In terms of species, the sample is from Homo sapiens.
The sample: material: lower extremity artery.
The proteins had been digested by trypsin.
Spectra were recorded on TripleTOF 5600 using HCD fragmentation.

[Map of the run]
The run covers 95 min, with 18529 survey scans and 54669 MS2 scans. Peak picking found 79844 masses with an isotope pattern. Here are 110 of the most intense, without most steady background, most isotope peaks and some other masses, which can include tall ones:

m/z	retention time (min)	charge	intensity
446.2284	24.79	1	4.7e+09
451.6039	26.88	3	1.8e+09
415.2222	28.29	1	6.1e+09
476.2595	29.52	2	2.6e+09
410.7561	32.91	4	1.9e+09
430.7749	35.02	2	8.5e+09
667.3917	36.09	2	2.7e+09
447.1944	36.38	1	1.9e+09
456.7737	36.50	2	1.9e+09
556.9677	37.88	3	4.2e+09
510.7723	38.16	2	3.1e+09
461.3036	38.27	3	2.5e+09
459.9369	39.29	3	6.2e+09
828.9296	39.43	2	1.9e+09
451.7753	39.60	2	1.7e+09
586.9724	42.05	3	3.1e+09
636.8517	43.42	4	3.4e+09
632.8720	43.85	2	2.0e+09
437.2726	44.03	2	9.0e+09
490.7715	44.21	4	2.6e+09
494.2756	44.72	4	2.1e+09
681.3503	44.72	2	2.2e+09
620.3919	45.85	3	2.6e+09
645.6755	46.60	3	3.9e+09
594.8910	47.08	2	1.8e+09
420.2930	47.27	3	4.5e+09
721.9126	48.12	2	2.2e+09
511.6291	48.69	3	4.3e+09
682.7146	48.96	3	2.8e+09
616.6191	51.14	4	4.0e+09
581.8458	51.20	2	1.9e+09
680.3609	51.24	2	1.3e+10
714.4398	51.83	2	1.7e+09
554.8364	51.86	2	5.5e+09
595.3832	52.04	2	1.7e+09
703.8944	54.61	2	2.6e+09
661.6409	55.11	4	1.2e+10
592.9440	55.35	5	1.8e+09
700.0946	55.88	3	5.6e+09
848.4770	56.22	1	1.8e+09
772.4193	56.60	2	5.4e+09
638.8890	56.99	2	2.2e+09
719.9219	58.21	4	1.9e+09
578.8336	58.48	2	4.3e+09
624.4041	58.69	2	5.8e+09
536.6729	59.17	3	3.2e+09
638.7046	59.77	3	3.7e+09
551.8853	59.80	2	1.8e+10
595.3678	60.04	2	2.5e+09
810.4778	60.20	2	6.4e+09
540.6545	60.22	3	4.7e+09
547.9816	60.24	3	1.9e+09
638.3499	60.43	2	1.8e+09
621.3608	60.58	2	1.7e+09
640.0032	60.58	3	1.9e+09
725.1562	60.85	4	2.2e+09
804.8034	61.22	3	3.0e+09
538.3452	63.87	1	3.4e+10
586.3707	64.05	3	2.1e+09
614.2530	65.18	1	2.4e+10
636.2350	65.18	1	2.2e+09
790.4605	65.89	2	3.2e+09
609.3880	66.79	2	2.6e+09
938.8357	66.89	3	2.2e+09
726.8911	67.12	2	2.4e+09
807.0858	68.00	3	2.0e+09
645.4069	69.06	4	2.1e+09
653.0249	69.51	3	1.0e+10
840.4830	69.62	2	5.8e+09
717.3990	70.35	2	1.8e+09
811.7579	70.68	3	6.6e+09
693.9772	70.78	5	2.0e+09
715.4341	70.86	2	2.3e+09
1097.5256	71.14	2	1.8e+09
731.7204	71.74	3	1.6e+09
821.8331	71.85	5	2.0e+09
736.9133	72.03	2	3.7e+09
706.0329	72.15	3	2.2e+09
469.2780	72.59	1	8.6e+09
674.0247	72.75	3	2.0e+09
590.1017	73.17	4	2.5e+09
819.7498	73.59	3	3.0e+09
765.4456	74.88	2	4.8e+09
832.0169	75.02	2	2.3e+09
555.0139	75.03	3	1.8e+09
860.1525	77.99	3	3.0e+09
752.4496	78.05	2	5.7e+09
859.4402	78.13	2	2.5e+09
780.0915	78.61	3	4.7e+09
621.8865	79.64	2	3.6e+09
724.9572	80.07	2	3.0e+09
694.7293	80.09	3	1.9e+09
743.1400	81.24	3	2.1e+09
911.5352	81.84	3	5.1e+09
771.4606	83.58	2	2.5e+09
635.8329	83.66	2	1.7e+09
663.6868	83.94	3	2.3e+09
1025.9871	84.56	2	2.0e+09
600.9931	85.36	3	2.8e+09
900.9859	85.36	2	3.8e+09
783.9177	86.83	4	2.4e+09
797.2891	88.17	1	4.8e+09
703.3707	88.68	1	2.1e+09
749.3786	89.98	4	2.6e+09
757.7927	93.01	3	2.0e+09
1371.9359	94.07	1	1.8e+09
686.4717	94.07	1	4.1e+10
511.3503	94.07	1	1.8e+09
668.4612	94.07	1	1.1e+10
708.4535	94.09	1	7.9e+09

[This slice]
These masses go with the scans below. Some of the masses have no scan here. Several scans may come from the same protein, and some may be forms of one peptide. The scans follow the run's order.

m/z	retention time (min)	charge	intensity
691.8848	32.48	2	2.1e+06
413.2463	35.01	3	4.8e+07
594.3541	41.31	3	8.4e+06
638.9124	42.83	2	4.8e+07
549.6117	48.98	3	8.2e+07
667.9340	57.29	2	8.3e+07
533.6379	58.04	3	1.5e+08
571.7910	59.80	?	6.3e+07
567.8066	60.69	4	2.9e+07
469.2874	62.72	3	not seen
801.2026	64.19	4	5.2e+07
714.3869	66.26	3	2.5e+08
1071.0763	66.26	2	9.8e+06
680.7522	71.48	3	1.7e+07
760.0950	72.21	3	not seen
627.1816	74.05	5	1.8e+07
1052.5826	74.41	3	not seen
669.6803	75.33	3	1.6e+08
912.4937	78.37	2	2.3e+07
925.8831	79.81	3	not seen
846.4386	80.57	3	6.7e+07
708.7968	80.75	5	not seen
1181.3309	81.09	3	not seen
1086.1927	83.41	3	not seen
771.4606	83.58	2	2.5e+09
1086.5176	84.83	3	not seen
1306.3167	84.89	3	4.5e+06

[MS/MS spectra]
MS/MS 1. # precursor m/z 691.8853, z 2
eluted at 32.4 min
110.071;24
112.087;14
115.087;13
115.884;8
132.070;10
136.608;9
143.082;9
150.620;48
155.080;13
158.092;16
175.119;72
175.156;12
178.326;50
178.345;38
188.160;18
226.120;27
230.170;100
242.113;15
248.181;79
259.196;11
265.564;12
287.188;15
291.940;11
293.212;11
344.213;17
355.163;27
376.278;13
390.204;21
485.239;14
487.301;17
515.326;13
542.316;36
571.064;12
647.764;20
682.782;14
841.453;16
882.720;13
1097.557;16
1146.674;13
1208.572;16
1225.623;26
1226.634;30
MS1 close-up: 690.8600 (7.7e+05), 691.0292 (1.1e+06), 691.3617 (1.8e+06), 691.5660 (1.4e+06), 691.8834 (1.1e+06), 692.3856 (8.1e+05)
Rank 1: (tmt)-GGPTPQEAIQR (moderate)
Ions assigned:
112.087 → R-NH3 immonium
158.092 → y1-NH3
175.119 → y1
230.170 → intact tag
259.196 → a1
287.188 → b1
344.213 → b2
355.163 → int PQE
487.301 → y4
542.316 → b4
841.453 → y7

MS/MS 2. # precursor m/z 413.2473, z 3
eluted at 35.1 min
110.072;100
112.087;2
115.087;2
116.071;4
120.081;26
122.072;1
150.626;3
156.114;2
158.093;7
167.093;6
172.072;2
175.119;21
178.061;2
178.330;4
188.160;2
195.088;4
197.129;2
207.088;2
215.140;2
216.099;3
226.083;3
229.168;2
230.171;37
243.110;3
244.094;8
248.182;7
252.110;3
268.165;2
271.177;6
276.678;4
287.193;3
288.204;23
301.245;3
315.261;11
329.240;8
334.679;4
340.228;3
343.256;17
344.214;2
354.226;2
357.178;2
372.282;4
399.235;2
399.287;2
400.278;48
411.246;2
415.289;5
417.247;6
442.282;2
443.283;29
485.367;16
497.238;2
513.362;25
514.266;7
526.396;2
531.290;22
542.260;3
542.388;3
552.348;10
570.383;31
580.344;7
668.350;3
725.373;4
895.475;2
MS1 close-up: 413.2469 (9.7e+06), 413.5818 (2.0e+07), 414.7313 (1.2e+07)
Rank 1: (tmt)-LGLGHNQ(deam)IR (very high)
Ions assigned:
110.072 → H immonium
112.087 → R-NH3 immonium
158.093 → y1-NH3
167.093 → int GH-CO
175.119 → y1
195.088 → int GH
216.099 → int NQ(deam)-CO
230.171 → intact tag
244.094 → int NQ(deam)
252.110 → int HN
271.177 → y2-NH3
288.204 → y2
315.261 → a1
334.679 → y5++
343.256 → b1
354.226 → b5++
357.178 → int NQ(deam)I
372.282 → a2
399.235 → y3-H2O
400.278 → b2
411.246 → b6++
417.247 → y3
485.367 → a3
513.362 → b3
514.266 → y4-NH3
531.290 → y4
542.388 → a4
570.383 → b4
668.350 → y5
725.373 → y6
895.475 → y8

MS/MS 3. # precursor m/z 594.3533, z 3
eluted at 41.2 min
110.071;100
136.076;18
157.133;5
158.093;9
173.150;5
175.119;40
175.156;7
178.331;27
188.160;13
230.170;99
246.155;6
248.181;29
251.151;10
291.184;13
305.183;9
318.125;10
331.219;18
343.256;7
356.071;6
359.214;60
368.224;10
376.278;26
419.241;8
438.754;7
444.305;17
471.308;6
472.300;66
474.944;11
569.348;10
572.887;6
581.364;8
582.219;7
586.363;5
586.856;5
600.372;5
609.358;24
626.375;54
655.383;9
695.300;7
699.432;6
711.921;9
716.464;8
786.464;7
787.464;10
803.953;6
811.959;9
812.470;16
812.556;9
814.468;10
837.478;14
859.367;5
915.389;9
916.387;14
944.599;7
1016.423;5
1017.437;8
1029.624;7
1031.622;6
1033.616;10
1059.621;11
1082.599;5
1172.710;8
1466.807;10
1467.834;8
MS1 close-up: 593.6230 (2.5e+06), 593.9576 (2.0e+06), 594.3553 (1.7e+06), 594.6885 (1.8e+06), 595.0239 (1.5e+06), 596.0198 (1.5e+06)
Rank 1: (tmt)-ELHLDNNK(tmt)LAR (very high)
Ions assigned:
110.071 → H immonium
158.093 → y1-NH3
175.119 → y1
230.170 → intact tag
246.155 → y2
251.151 → int LH
305.183 → b3++
331.219 → a1
359.214 → b1
419.241 → b5++
444.305 → a2
472.300 → b2
581.364 → a3
586.856 → y8++
609.358 → b3
655.383 → y9++
711.921 → b8++
837.478 → b5
944.599 → y6
1059.621 → y7
1172.710 → y8
Probably co-isolated: (tmt)-ELPGHTGYLSC(cam)C(cam)R (3+), giving y4 582.219, b4 626.375, y5 695.300, y7 915.389

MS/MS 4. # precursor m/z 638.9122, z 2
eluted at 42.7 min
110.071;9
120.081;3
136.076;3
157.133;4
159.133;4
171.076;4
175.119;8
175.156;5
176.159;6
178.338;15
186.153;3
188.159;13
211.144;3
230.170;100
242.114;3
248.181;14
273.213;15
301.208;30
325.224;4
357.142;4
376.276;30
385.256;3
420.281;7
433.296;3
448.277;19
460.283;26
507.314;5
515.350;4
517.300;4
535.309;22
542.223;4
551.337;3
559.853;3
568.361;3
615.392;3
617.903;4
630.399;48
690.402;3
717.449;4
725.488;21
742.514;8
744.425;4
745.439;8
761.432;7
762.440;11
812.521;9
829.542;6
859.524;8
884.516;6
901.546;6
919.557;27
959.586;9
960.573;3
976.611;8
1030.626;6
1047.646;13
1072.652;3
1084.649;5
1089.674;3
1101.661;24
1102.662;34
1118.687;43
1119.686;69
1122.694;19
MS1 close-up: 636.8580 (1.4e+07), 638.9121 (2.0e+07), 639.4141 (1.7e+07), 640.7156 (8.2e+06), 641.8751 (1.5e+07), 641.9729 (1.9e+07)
Rank 1: (tmt)-AFSPLRK(tmt) (very high)
Ions assigned:
120.081 → F immonium
230.170 → intact tag
273.213 → a1
301.208 → b1
376.276 → y1
420.281 → a2
448.277 → b2
507.314 → a3
515.350 → y2-NH3
517.300 → b3-H2O
535.309 → b3
630.399 → precursor-NH3++
717.449 → a5
725.488 → y4-NH3
742.514 → y4
745.439 → b5
812.521 → y5-NH3
829.542 → y5
884.516 → b6-NH3
901.546 → b6
959.586 → y6-NH3
976.611 → y6

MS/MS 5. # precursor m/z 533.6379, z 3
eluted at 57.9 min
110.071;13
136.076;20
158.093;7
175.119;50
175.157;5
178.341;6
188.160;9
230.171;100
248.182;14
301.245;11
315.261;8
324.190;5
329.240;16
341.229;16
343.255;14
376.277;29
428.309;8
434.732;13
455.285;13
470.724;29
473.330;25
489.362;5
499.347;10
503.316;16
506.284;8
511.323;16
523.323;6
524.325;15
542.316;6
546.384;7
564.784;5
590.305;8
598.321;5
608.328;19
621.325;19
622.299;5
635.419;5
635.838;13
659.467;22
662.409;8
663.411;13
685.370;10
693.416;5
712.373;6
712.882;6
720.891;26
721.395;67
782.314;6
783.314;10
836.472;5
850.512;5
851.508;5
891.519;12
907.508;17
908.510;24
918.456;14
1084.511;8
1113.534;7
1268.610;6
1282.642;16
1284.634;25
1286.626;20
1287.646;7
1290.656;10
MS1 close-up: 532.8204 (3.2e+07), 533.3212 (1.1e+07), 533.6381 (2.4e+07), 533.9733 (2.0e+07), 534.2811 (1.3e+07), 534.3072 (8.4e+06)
Rank 1: (tmt)-VVQC(cam)SDLGLK(tmt) with a sodium ion in place of a proton (+21.982 Da); the site is not settled (low)
Ions assigned:
230.171 → intact tag
301.245 → a1
329.240 → b1
376.277 → y1
428.309 → b2
489.362 → y2
546.384 → y3
635.838 → y9++
659.467 → y4

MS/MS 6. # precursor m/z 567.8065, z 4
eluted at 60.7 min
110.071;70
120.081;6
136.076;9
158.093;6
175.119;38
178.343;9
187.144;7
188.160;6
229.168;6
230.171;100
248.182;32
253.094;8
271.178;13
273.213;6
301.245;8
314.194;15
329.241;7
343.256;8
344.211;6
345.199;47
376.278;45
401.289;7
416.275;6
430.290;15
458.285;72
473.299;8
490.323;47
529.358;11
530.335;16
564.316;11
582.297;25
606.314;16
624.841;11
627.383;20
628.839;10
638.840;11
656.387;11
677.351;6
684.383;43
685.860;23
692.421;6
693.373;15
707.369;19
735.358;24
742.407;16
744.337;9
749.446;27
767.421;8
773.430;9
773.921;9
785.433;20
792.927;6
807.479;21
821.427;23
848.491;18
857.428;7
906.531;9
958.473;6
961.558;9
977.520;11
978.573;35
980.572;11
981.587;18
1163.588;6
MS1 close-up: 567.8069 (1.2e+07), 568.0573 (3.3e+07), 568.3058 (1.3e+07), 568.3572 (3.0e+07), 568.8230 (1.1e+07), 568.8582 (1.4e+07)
Rank 1: (tmt)-DLPETLNELHLDHNK(tmt) plus a sodium ion in place of a proton (+21.982 Da), site not determined (high)
Ions assigned:
110.071 → H immonium
230.171 → intact tag
253.094 → int DH
314.194 → y3++
345.199 → b1
376.278 → y1
430.290 → a2
458.285 → b2
473.299 → y2-NH3
490.323 → y2
627.383 → y3
628.839 → y8++
656.387 → a4
677.351 → y9-NH3++
684.383 → b4
685.860 → y9++
707.369 → b10++
742.407 → y4
767.421 → b5-H2O
785.433 → b5
792.927 → y11++
821.427 → b12++
1163.588 → b8

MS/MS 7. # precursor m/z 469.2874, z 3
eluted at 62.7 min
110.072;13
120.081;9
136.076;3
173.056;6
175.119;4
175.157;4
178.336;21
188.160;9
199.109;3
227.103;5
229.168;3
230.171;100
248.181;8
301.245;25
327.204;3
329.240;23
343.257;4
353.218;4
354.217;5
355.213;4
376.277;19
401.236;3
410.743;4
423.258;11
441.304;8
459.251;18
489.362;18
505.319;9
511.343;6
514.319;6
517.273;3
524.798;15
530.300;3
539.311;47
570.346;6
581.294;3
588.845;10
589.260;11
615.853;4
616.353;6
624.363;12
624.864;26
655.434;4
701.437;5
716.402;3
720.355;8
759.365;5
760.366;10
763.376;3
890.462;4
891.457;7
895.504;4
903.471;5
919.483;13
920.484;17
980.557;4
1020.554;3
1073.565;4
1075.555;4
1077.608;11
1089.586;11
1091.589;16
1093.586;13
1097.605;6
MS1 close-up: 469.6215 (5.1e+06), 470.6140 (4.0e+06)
Rank 1: (tmt)-VPSGLPDLK(tmt) plus a sodium ion in place of a proton (+21.982 Da), site not determined (high)
Ions assigned:
230.171 → intact tag
301.245 → a1
329.240 → b1
376.277 → y1
489.362 → y2
530.300 → y8-H2O++
539.311 → y8++
570.346 → b4
589.260 → int PSGLPD(na)
980.557 → y7
1077.608 → y8

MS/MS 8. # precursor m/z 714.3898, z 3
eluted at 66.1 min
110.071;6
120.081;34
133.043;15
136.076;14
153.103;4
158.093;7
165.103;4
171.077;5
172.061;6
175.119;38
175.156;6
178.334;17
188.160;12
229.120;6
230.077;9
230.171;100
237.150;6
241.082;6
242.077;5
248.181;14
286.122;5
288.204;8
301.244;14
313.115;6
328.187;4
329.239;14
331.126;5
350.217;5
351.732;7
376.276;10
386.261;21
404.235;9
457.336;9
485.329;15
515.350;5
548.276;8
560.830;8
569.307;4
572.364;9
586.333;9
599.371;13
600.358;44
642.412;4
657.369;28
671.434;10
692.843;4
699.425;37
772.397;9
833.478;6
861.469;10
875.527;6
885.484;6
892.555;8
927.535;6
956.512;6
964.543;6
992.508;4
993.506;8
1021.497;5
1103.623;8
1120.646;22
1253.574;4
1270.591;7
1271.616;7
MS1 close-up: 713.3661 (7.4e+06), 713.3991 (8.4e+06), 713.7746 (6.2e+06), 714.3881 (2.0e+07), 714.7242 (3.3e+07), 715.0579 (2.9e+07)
Rank 1: (tmt)-VGVNDFC(cam)PMGFGVK(tmt)R (very high)
Ions assigned:
120.081 → F immonium
133.043 → C(cam) immonium
158.093 → y1-NH3
175.119 → y1
230.171 → intact tag
286.122 → int PMG
301.244 → a1
329.239 → b1
386.261 → b2
457.336 → a3
485.329 → b3
515.350 → y2-NH3
560.830 → y8++
599.371 → b4
833.478 → a6
861.469 → b6
875.527 → y6-NH3
892.555 → y6
993.506 → a7
1021.497 → b7
1103.623 → y8-NH3
1120.646 → y8

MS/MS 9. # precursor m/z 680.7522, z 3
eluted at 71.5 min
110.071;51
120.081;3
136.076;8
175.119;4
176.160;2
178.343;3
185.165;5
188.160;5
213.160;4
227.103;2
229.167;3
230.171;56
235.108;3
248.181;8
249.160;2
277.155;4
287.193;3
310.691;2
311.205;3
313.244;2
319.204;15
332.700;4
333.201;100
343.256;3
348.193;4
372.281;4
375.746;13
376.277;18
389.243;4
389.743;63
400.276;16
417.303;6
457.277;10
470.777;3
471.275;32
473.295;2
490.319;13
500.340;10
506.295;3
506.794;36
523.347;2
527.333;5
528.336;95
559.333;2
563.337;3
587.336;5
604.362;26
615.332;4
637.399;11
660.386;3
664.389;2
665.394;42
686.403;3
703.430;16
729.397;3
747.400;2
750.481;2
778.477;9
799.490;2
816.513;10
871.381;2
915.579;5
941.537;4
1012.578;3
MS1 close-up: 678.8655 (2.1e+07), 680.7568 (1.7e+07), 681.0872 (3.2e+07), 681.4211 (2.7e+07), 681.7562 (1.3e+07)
Rank 1: (tmt)-GLQHLYALVLVNNK(tmt) (very high)
Ions assigned:
110.071 → H immonium
136.076 → Y immonium
185.165 → int LV-CO
213.160 → int LV
230.171 → intact tag
235.108 → int YA
249.160 → int LY-CO
277.155 → int LY
287.193 → b1
333.201 → b4++
348.193 → int LYA
372.281 → a2
376.277 → y1
389.743 → b5++
400.276 → b2
471.275 → b6++
473.295 → y2-NH3
490.319 → y2
500.340 → a3
506.794 → b7++
528.336 → b3
563.337 → b8++
587.336 → y3-NH3
604.362 → y3
637.399 → a4
665.394 → b4
686.403 → y4-NH3
703.430 → y4
750.481 → a5
778.477 → b5
799.490 → y5-NH3
816.513 → y5
915.579 → y6
941.537 → b6
1012.578 → b7

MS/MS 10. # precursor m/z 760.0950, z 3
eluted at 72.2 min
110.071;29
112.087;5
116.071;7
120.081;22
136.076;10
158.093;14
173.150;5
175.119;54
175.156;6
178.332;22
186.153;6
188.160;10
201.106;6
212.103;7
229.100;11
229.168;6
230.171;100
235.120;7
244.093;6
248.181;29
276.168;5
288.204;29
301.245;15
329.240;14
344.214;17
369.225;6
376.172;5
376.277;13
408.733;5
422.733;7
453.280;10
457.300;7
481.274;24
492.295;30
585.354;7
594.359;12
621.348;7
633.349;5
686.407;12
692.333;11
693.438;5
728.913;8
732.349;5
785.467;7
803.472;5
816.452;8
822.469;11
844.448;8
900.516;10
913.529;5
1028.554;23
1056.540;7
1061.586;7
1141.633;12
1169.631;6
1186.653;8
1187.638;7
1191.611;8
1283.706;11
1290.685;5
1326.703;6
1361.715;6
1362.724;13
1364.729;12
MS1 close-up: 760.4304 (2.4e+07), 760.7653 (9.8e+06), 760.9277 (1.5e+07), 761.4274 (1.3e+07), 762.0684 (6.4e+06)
Rank 1: (tmt)-NHLVEIPPNLPSSLVELR, carrying a sodium ion in place of a proton (+21.982 Da) at an undetermined site (high)
Ions assigned:
110.071 → H immonium
112.087 → R-NH3 immonium
158.093 → y1-NH3
175.119 → y1
230.171 → intact tag
288.204 → y2
344.214 → b1
422.733 → b5++
453.280 → a2
481.274 → b2
594.359 → b3
633.349 → b9++
693.438 → b4
803.472 → y7
816.452 → b13-H2O++
844.448 → b5
900.516 → y8

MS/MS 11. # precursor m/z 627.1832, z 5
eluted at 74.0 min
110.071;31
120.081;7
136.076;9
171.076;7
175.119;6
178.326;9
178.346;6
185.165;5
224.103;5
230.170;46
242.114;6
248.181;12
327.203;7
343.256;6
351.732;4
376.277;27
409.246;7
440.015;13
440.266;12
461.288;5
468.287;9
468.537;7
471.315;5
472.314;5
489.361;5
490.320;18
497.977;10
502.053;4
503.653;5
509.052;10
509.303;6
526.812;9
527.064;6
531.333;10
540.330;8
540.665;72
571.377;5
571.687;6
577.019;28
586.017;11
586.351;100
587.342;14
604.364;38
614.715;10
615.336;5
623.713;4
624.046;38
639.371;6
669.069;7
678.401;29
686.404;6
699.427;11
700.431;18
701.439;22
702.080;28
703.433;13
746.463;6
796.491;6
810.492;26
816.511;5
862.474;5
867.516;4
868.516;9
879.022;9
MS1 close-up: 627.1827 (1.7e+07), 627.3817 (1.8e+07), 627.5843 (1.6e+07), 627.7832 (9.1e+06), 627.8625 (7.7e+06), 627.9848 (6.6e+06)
Against scan 9, this peptide measures about 1091.64 Da heavier. Shared peaks include that scan's y1, y2, y3, y4 and y5. Moved by the same mass, divided by the ion's charge: that scan's b4++ to 879.022 (b9++ here).
Rank 1: (tmt)-K(tmt)DDFK(tmt)GLQHLYALVLVNNK(tmt) (very high)
Ions assigned:
110.071 → H immonium
120.081 → F immonium
136.076 → Y immonium
230.170 → intact tag
327.203 → int LVN
351.732 → b2++
376.277 → y1
409.246 → b3++
490.320 → y2
497.977 → b7+++
540.665 → b8+++
586.351 → b9+++
587.342 → y3-NH3
604.364 → y3
624.046 → b10+++
678.401 → b11+++
686.404 → y4-NH3
702.080 → b12+++
703.433 → y4
746.463 → b7++
810.492 → b8++
816.511 → y5
879.022 → b9++

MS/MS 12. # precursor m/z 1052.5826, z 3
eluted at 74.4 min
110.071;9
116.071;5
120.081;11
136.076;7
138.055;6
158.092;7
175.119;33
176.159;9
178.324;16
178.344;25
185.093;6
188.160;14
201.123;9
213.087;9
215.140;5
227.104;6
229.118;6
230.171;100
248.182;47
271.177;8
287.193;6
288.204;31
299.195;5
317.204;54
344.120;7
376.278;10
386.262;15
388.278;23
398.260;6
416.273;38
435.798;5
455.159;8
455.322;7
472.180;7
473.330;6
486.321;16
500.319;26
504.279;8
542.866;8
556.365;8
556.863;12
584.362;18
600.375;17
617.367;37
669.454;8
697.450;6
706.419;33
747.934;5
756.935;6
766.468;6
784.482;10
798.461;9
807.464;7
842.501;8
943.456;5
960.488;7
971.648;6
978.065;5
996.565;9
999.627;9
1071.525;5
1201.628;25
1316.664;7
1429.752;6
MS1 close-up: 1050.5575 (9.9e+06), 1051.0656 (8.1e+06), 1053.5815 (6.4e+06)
Rank 1: (tmt)-SVPK(tmt)EISPDTTLLDLQNNDISELR (very high)
Ions assigned:
158.092 → y1-NH3
175.119 → y1
185.093 → int SP
201.123 → int IS
213.087 → int PD
215.140 → int TL
229.118 → int LD
230.171 → intact tag
271.177 → y2-NH3
288.204 → y2
317.204 → b1
344.120 → int NND
388.278 → a2
398.260 → b2-H2O
416.273 → b2
435.798 → b4++
455.322 → int PK(tmt)
472.180 → int QNND
500.319 → b5++
504.279 → y4
556.863 → b6++
584.362 → int PK(tmt)E
600.375 → b7++
617.367 → y5
697.450 → int PK(tmt)EI
706.419 → b9++
747.934 → b10-H2O++
756.935 → b10++
784.482 → int PK(tmt)EIS
798.461 → b11-H2O++
807.464 → b11++
943.456 → y8-NH3
960.488 → y8
978.065 → b14++
999.627 → b5
1071.525 → y9-NH3
1201.628 → y10
1316.664 → y11
1429.752 → y12

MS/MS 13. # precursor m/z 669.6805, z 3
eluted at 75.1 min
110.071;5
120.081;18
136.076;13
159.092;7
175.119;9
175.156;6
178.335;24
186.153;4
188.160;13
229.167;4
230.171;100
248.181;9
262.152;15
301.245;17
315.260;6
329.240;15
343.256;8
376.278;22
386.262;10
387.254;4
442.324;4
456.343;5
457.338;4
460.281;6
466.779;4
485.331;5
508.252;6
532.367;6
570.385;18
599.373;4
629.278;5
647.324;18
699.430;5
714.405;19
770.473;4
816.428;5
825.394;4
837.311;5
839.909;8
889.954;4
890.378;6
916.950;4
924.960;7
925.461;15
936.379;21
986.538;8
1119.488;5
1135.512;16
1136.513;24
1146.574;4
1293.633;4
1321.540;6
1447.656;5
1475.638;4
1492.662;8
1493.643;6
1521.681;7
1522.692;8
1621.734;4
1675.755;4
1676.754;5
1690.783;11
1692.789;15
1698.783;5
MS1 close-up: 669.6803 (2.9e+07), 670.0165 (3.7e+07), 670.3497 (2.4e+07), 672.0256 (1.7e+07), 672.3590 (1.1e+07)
Rank 1: unassigned

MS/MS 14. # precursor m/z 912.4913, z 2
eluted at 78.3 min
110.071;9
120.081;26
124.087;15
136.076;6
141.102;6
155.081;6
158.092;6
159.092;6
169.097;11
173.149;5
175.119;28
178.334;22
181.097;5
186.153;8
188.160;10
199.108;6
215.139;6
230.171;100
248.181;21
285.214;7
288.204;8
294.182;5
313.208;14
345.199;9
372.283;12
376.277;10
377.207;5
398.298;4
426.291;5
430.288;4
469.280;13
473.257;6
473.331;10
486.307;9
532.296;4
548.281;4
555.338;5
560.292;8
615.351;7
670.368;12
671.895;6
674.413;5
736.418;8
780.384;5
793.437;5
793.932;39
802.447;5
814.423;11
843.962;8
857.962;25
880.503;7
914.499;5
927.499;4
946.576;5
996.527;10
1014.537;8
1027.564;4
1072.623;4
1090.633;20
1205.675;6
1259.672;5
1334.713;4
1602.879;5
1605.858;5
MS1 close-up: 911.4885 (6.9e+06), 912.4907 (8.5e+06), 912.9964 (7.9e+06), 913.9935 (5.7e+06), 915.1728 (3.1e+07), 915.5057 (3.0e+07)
Rank 1: (tmt)-M(ox)IEN(deam)GSLSFLPTLR (very high)
Ions assigned:
120.081 → F immonium
158.092 → y1-NH3
175.119 → y1
230.171 → intact tag
288.204 → y2
377.207 → b1
426.291 → b2-CH4SO
469.280 → y4-NH3
486.307 → y4
555.338 → b3-CH4SO
670.368 → b4-CH4SO
814.423 → b6-CH4SO
880.503 → precursor-CH4SO++
927.499 → b7-CH4SO
946.576 → y8
1014.537 → b8-CH4SO
1072.623 → y10-H2O
1090.633 → y10
1205.675 → y11
1334.713 → y12

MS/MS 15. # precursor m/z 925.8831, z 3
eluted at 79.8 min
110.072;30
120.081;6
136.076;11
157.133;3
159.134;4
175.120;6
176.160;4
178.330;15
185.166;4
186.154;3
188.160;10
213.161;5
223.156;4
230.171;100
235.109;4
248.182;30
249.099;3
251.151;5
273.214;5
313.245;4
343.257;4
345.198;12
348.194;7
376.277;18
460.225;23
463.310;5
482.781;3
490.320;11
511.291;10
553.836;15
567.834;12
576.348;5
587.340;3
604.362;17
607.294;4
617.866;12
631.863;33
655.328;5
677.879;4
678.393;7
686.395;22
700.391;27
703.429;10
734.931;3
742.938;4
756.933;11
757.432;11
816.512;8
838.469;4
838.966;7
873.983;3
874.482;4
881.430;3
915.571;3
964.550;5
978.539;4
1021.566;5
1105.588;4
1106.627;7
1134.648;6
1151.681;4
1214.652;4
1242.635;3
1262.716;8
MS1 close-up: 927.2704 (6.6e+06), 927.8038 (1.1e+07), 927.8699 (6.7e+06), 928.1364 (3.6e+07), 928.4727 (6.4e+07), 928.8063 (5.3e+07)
Rank 1: (tmt)-DDFK(tmt)GLQHLYALVLVNNK(tmt) isolated at M+1 (very high)
Ions assigned:
110.072 → H immonium
120.081 → F immonium
136.076 → Y immonium
185.166 → int LV-CO
213.161 → int LV
223.156 → int HL-CO
230.171 → intact tag
235.109 → int YA
251.151 → int HL
345.198 → b1
348.194 → int LYA
376.277 → y1
460.225 → b2
482.781 → b4++
490.320 → y2
511.291 → b5++
567.834 → b6++
587.340 → y3-NH3
604.362 → y3
607.294 → b3
631.863 → b7++
686.395 → y4-NH3
700.391 → b8++
703.429 → y4
756.933 → b9++
757.432 → b9++ M+1
816.512 → y5
838.469 → b10++
838.966 → b10++ M+1
873.983 → b11++
874.482 → b11++ M+1
915.571 → y6
964.550 → b4
1021.566 → b5
1134.648 → b6
1262.716 → b7

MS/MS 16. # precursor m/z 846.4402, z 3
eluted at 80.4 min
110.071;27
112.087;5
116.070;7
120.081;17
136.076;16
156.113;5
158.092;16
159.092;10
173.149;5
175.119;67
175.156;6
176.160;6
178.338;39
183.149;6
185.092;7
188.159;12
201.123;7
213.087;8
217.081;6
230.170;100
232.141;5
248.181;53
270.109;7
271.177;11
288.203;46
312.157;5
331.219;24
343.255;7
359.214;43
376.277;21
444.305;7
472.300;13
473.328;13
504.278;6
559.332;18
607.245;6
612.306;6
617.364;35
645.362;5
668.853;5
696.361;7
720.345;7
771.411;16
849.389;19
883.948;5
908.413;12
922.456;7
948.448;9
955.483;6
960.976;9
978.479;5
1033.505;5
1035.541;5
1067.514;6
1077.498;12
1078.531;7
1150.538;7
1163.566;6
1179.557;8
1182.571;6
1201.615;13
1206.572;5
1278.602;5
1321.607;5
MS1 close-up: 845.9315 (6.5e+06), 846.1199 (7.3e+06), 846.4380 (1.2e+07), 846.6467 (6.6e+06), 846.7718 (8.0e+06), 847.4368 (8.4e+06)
Rank 1: (tmt)-EISPDTTLLDLQNNDISELR plus a sodium ion in place of a proton (+21.982 Da), site not determined (low)
Ions assigned:
112.087 → R-NH3 immonium
158.092 → y1-NH3
175.119 → y1
230.170 → intact tag
271.177 → y2-NH3
288.203 → y2
331.219 → a1
359.214 → b1
444.305 → a2
472.300 → b2
504.278 → y4
559.332 → b3
617.364 → y5
771.411 → b5
883.948 → y15++
1033.505 → y18++
1201.615 → y10
1321.607 → y11-NH3

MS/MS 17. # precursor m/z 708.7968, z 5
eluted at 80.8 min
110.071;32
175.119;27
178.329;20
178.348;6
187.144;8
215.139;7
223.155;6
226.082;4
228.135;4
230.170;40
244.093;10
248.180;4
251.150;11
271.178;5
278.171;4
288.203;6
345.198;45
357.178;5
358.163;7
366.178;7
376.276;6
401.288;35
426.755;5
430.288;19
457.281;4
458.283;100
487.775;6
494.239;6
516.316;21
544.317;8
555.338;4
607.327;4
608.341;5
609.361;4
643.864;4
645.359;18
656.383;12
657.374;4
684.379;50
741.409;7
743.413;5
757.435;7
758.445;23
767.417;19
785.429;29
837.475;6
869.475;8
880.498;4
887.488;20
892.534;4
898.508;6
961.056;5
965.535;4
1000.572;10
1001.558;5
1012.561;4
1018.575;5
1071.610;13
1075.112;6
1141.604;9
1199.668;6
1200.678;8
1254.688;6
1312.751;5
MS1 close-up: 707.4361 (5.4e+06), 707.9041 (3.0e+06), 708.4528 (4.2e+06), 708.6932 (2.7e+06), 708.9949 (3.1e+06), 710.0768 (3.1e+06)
Against scan 6, this peptide measures about 1271.75 Da heavier. Recurring here: scan 6's b1, b2, b4 and b5.
Rank 1: (tmt)-DLPETLNELHLDHNK(tmt)IQAIELEDLLR (very high)
Ions assigned:
110.071 → H immonium
175.119 → y1
187.144 → int TL-CO
215.139 → int TL
223.155 → int LH-CO
226.082 → int NE-H2O
228.135 → int LN
230.170 → intact tag
244.093 → int NE
251.150 → int LH
271.178 → y2-NH3
288.203 → y2
345.198 → b1
357.178 → int LNE
358.163 → int LED
366.178 → int HLD
401.288 → y3
430.288 → a2
458.283 → b2
494.239 → int NELH
516.316 → y4
555.338 → b3
645.359 → y5
656.383 → a4
684.379 → b4
743.413 → b15+++
757.435 → a5
758.445 → y6
767.417 → b5-H2O
785.429 → b5
869.475 → y7-H2O
880.498 → b6-H2O
887.488 → y7
892.534 → y13++
898.508 → b6
961.056 → y14++
1000.572 → y8
1012.561 → b7
1018.575 → y15++
1071.610 → y9
1075.112 → y16++
1141.604 → b8
1199.668 → y10
1200.678 → y10 M+1
1254.688 → b9
1312.751 → y11

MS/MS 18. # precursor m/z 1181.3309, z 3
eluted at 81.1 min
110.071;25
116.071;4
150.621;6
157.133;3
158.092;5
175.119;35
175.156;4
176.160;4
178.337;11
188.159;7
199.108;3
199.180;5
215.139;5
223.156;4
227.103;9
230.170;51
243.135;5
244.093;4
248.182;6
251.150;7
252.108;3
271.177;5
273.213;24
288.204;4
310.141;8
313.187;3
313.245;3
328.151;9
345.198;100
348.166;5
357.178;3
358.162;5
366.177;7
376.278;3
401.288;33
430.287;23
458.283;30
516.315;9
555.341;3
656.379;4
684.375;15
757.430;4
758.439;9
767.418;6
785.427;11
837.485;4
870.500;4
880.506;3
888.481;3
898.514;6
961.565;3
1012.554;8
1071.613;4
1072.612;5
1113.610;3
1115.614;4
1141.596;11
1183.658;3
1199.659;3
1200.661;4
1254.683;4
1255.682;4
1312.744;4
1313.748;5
Rank 1: (tmt)-DLPETLNELHLDHNK(tmt)IQAIELEDLLR isolated at M+2 (high) / (tmt)-DLPETLNELHLDHN(deam)K(tmt)IQAIELEDLLR isolated at M+1 (very low)
A deamidated peptide is hard to tell from a heavier isotope of the unmodified one.
Ions assigned, taking the likeliest candidate:
110.071 → H immonium
158.092 → y1-NH3
175.119 → y1
199.108 → int PE-CO
215.139 → int TL
223.156 → int LH-CO
227.103 → int PE
230.170 → intact tag
243.135 → int EL
244.093 → int NE
251.150 → int LH
252.108 → int HN
271.177 → y2-NH3
288.204 → y2
310.141 → int PET-H2O
313.187 → int IQA
328.151 → int PET
345.198 → b1
357.178 → int LNE
358.162 → int LED
366.177 → int HLD
401.288 → y3
430.287 → a2
458.283 → b2
516.315 → y4
555.341 → b3
656.379 → a4
684.375 → b4
757.430 → a5
758.439 → y6
767.418 → b5-H2O
785.427 → b5
880.506 → b6-H2O
898.514 → b6
1012.554 → b7
1071.613 → y9
1072.612 → y9 M+1
1141.596 → b8
1199.659 → y10
1200.661 → y10 M+1
1254.683 → b9
1255.682 → b9 M+1
1312.744 → y11
1313.748 → y11 M+1

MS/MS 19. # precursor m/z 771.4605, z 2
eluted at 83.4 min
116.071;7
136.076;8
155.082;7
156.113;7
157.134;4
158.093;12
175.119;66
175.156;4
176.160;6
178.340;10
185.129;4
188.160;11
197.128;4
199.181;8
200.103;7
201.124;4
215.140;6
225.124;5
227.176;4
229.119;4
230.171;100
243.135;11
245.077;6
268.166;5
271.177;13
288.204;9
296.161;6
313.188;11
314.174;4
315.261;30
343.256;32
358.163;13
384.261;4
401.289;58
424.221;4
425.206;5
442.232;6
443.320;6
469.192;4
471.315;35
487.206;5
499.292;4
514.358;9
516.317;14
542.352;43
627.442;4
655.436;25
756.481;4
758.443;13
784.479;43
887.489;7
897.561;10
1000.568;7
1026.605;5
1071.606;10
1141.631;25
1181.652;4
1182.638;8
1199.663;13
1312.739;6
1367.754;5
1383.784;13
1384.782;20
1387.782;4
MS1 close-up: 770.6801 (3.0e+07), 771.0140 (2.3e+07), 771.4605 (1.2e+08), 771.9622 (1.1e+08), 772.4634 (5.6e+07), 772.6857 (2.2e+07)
Relative to scan 17, this peptide measures about 1998.04 Da lighter. Shared peaks include scan 17's y2, y3, y4, y6, y7, y8, y9 and y10.
Rank 1: (tmt)-IQAIELEDLLR (very high)
Ions assigned:
157.134 → int AI-CO
158.093 → y1-NH3
175.119 → y1
185.129 → int AI
199.181 → int LL-CO
200.103 → int QA
201.124 → int DL-CO
215.140 → int IE-CO
225.124 → int IE-H2O
227.176 → int LL
229.119 → int DL
230.171 → intact tag
243.135 → int IE
245.077 → int ED
271.177 → y2-NH3
288.204 → y2
313.188 → int QAI
314.174 → y5-H2O++
315.261 → a1
343.256 → b1
358.163 → int LED
384.261 → y3-NH3
401.289 → y3
442.232 → int QAIE
443.320 → a2
471.315 → b2
487.206 → int ELED
499.292 → y4-NH3
514.358 → a3
516.317 → y4
542.352 → b3
627.442 → a4
655.436 → b4
756.481 → a5
758.443 → y6
784.479 → b5
887.489 → y7
897.561 → b6
1000.568 → y8
1026.605 → b7
1071.606 → y9
1141.631 → b8
1181.652 → y10-H2O
1182.638 → y10-NH3
1199.663 → y10

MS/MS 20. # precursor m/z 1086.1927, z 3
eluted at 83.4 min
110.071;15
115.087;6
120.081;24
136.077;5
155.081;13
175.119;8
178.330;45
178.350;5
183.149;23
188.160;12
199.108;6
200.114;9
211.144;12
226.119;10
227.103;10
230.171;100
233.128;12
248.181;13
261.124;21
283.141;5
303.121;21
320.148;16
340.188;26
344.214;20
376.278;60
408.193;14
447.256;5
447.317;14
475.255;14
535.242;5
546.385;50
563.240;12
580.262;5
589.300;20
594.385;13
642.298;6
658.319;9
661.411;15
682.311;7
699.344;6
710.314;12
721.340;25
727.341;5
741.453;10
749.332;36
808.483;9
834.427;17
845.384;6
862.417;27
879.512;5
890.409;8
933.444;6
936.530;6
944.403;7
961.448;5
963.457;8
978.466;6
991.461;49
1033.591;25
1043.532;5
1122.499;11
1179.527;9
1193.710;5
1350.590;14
Rank 1: (tmt)-NMNC(cam)IEMGGNPLENSGFEPGAFDGLK(tmt) (very high)
Ions assigned:
120.081 → F immonium
155.081 → int PG
183.149 → int PL-CO
199.108 → int EP-CO
211.144 → int PL
226.119 → int PGA
227.103 → int EP
230.171 → intact tag
340.188 → int PLE
344.214 → b1
376.278 → y1
447.256 → a2
475.255 → b2
546.385 → y3
589.300 → b3
661.411 → y4
721.340 → a4
749.332 → b4
808.483 → y5
834.427 → a5
845.384 → b5-NH3
862.417 → b5
879.512 → y6
936.530 → y7
991.461 → b6
1033.591 → y8
1122.499 → b7
1179.527 → b8
1350.590 → b10

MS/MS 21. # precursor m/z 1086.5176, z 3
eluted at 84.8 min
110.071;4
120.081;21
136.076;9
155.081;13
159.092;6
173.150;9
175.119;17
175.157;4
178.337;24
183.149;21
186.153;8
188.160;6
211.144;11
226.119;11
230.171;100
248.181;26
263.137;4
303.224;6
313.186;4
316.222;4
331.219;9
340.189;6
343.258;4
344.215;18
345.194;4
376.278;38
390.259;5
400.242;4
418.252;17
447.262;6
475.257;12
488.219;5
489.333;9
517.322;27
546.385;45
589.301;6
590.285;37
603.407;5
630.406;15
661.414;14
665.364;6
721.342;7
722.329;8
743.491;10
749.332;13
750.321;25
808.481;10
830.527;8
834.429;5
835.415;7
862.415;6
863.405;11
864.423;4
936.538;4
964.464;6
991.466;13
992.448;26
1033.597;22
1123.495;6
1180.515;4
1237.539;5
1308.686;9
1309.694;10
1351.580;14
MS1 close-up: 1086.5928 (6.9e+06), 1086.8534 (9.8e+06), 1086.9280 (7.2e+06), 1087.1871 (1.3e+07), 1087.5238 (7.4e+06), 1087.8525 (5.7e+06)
Against scan 20, this peptide measures about 0.97 Da heavier. Shared peaks include scan 20's b1, b2, y1, y3, y4, y5, y7 and y8. Moved by the same mass: scan 20's b3 to 590.285, b4 to 750.321, b5 to 863.405, b6 to 992.448, b7 to 1123.495.
Rank 1: (tmt)-NMN(deam)C(cam)IEMGGNPLENSGFEPGAFDGLK(tmt) (high)
Ions assigned:
120.081 → F immonium
226.119 → int PGA
230.171 → intact tag
316.222 → a1
340.189 → int PLE
344.215 → b1
376.278 → y1
447.262 → a2
475.257 → b2
488.219 → int PGAFD
546.385 → y3
590.285 → b3
661.414 → y4
750.321 → b4
808.481 → y5
863.405 → b5
936.538 → y7
992.448 → b6
1033.597 → y8
1123.495 → b7
1180.515 → b8
1237.539 → b9
1309.694 → y10
1351.580 → b10

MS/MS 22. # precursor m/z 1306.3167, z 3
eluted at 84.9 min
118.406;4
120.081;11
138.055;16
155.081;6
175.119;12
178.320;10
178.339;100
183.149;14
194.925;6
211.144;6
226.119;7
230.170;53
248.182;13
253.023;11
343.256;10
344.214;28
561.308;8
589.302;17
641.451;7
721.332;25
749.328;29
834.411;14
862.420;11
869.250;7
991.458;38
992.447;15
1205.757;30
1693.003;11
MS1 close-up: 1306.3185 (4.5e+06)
Rank 1: (tmt)-NMNC(cam)IEMGGNPLENSGFEPGAFDGLK(tmt)LNYLR isolated at M+1 (low)
Ions assigned:
120.081 → F immonium
175.119 → y1
226.119 → int PGA
230.170 → intact tag
344.214 → b1
561.308 → a3
589.302 → b3
721.332 → a4
749.328 → b4
862.420 → b5
991.458 → b6
1205.757 → y8

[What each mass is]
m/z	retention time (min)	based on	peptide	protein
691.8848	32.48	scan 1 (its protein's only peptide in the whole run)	(tmt)-GGPTPQEAIQR (uncertain)	CHMP4B, if the peptide is right (rests on one peptide)
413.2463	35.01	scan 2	(tmt)-LGLGHNQ(deam)IR	BGN
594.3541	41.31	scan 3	(tmt)-ELHLDNNK(tmt)LAR	BGN
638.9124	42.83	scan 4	(tmt)-AFSPLRK(tmt)	BGN
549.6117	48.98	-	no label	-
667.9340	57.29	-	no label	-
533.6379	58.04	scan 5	(tmt)-VVQC(cam)SDLGLK(tmt), carrying a sodium ion in place of a proton (+21.982 Da) at an undetermined site (only a guess)	BGN, if the peptide is right
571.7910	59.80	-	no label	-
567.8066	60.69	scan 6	(tmt)-DLPETLNELHLDHNK(tmt), carrying a sodium ion in place of a proton (+21.982 Da) at an undetermined site	BGN
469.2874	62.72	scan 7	(tmt)-VPSGLPDLK(tmt) with a sodium ion in place of a proton (+21.982 Da) (unlocalised)	BGN
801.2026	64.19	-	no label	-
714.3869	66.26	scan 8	(tmt)-VGVNDFC(cam)PMGFGVK(tmt)R	BGN
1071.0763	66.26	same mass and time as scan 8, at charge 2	(tmt)-VGVNDFC(cam)PMGFGVK(tmt)R	BGN
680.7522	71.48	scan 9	(tmt)-GLQHLYALVLVNNK(tmt)	BGN
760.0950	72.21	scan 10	(tmt)-NHLVEIPPNLPSSLVELR + a sodium ion in place of a proton (+21.982 Da) (site open)	BGN
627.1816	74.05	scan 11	(tmt)-K(tmt)DDFK(tmt)GLQHLYALVLVNNK(tmt)	BGN
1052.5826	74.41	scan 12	(tmt)-SVPK(tmt)EISPDTTLLDLQNNDISELR	BGN
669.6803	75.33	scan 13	no label	-
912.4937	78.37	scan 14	(tmt)-M(ox)IEN(deam)GSLSFLPTLR	BGN
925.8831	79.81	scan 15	(tmt)-DDFK(tmt)GLQHLYALVLVNNK(tmt) isolated at M+1	BGN
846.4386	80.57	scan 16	(tmt)-EISPDTTLLDLQNNDISELR and a sodium ion in place of a proton (+21.982 Da), position not fixed by the fragments (only a guess)	BGN, if the peptide is right
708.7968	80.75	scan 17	(tmt)-DLPETLNELHLDHNK(tmt)IQAIELEDLLR	BGN
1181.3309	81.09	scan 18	(tmt)-DLPETLNELHLDHNK(tmt)IQAIELEDLLR isolated at M+2	BGN
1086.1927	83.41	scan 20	(tmt)-NMNC(cam)IEMGGNPLENSGFEPGAFDGLK(tmt)	BGN
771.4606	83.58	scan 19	(tmt)-IQAIELEDLLR	BGN
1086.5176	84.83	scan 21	(tmt)-NMN(deam)C(cam)IEMGGNPLENSGFEPGAFDGLK(tmt)	BGN
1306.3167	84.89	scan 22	(tmt)-NMNC(cam)IEMGGNPLENSGFEPGAFDGLK(tmt)LNYLR isolated at M+1 (uncertain)	BGN, if the peptide is right

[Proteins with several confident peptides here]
- Scans 2, 3, 4, 6, 7, 8, 9, 10, 11, 12, 14, 15, 17, 18, 19, 20 and 21: 15 peptides of Biglycan (BGN, P21810). These scans cover residues 83-125, 133-139, 148-165, 184-209, 226-251, 258-300 and 315-329 of its 368 residues. Scans 5, 16 and 22 may belong here too.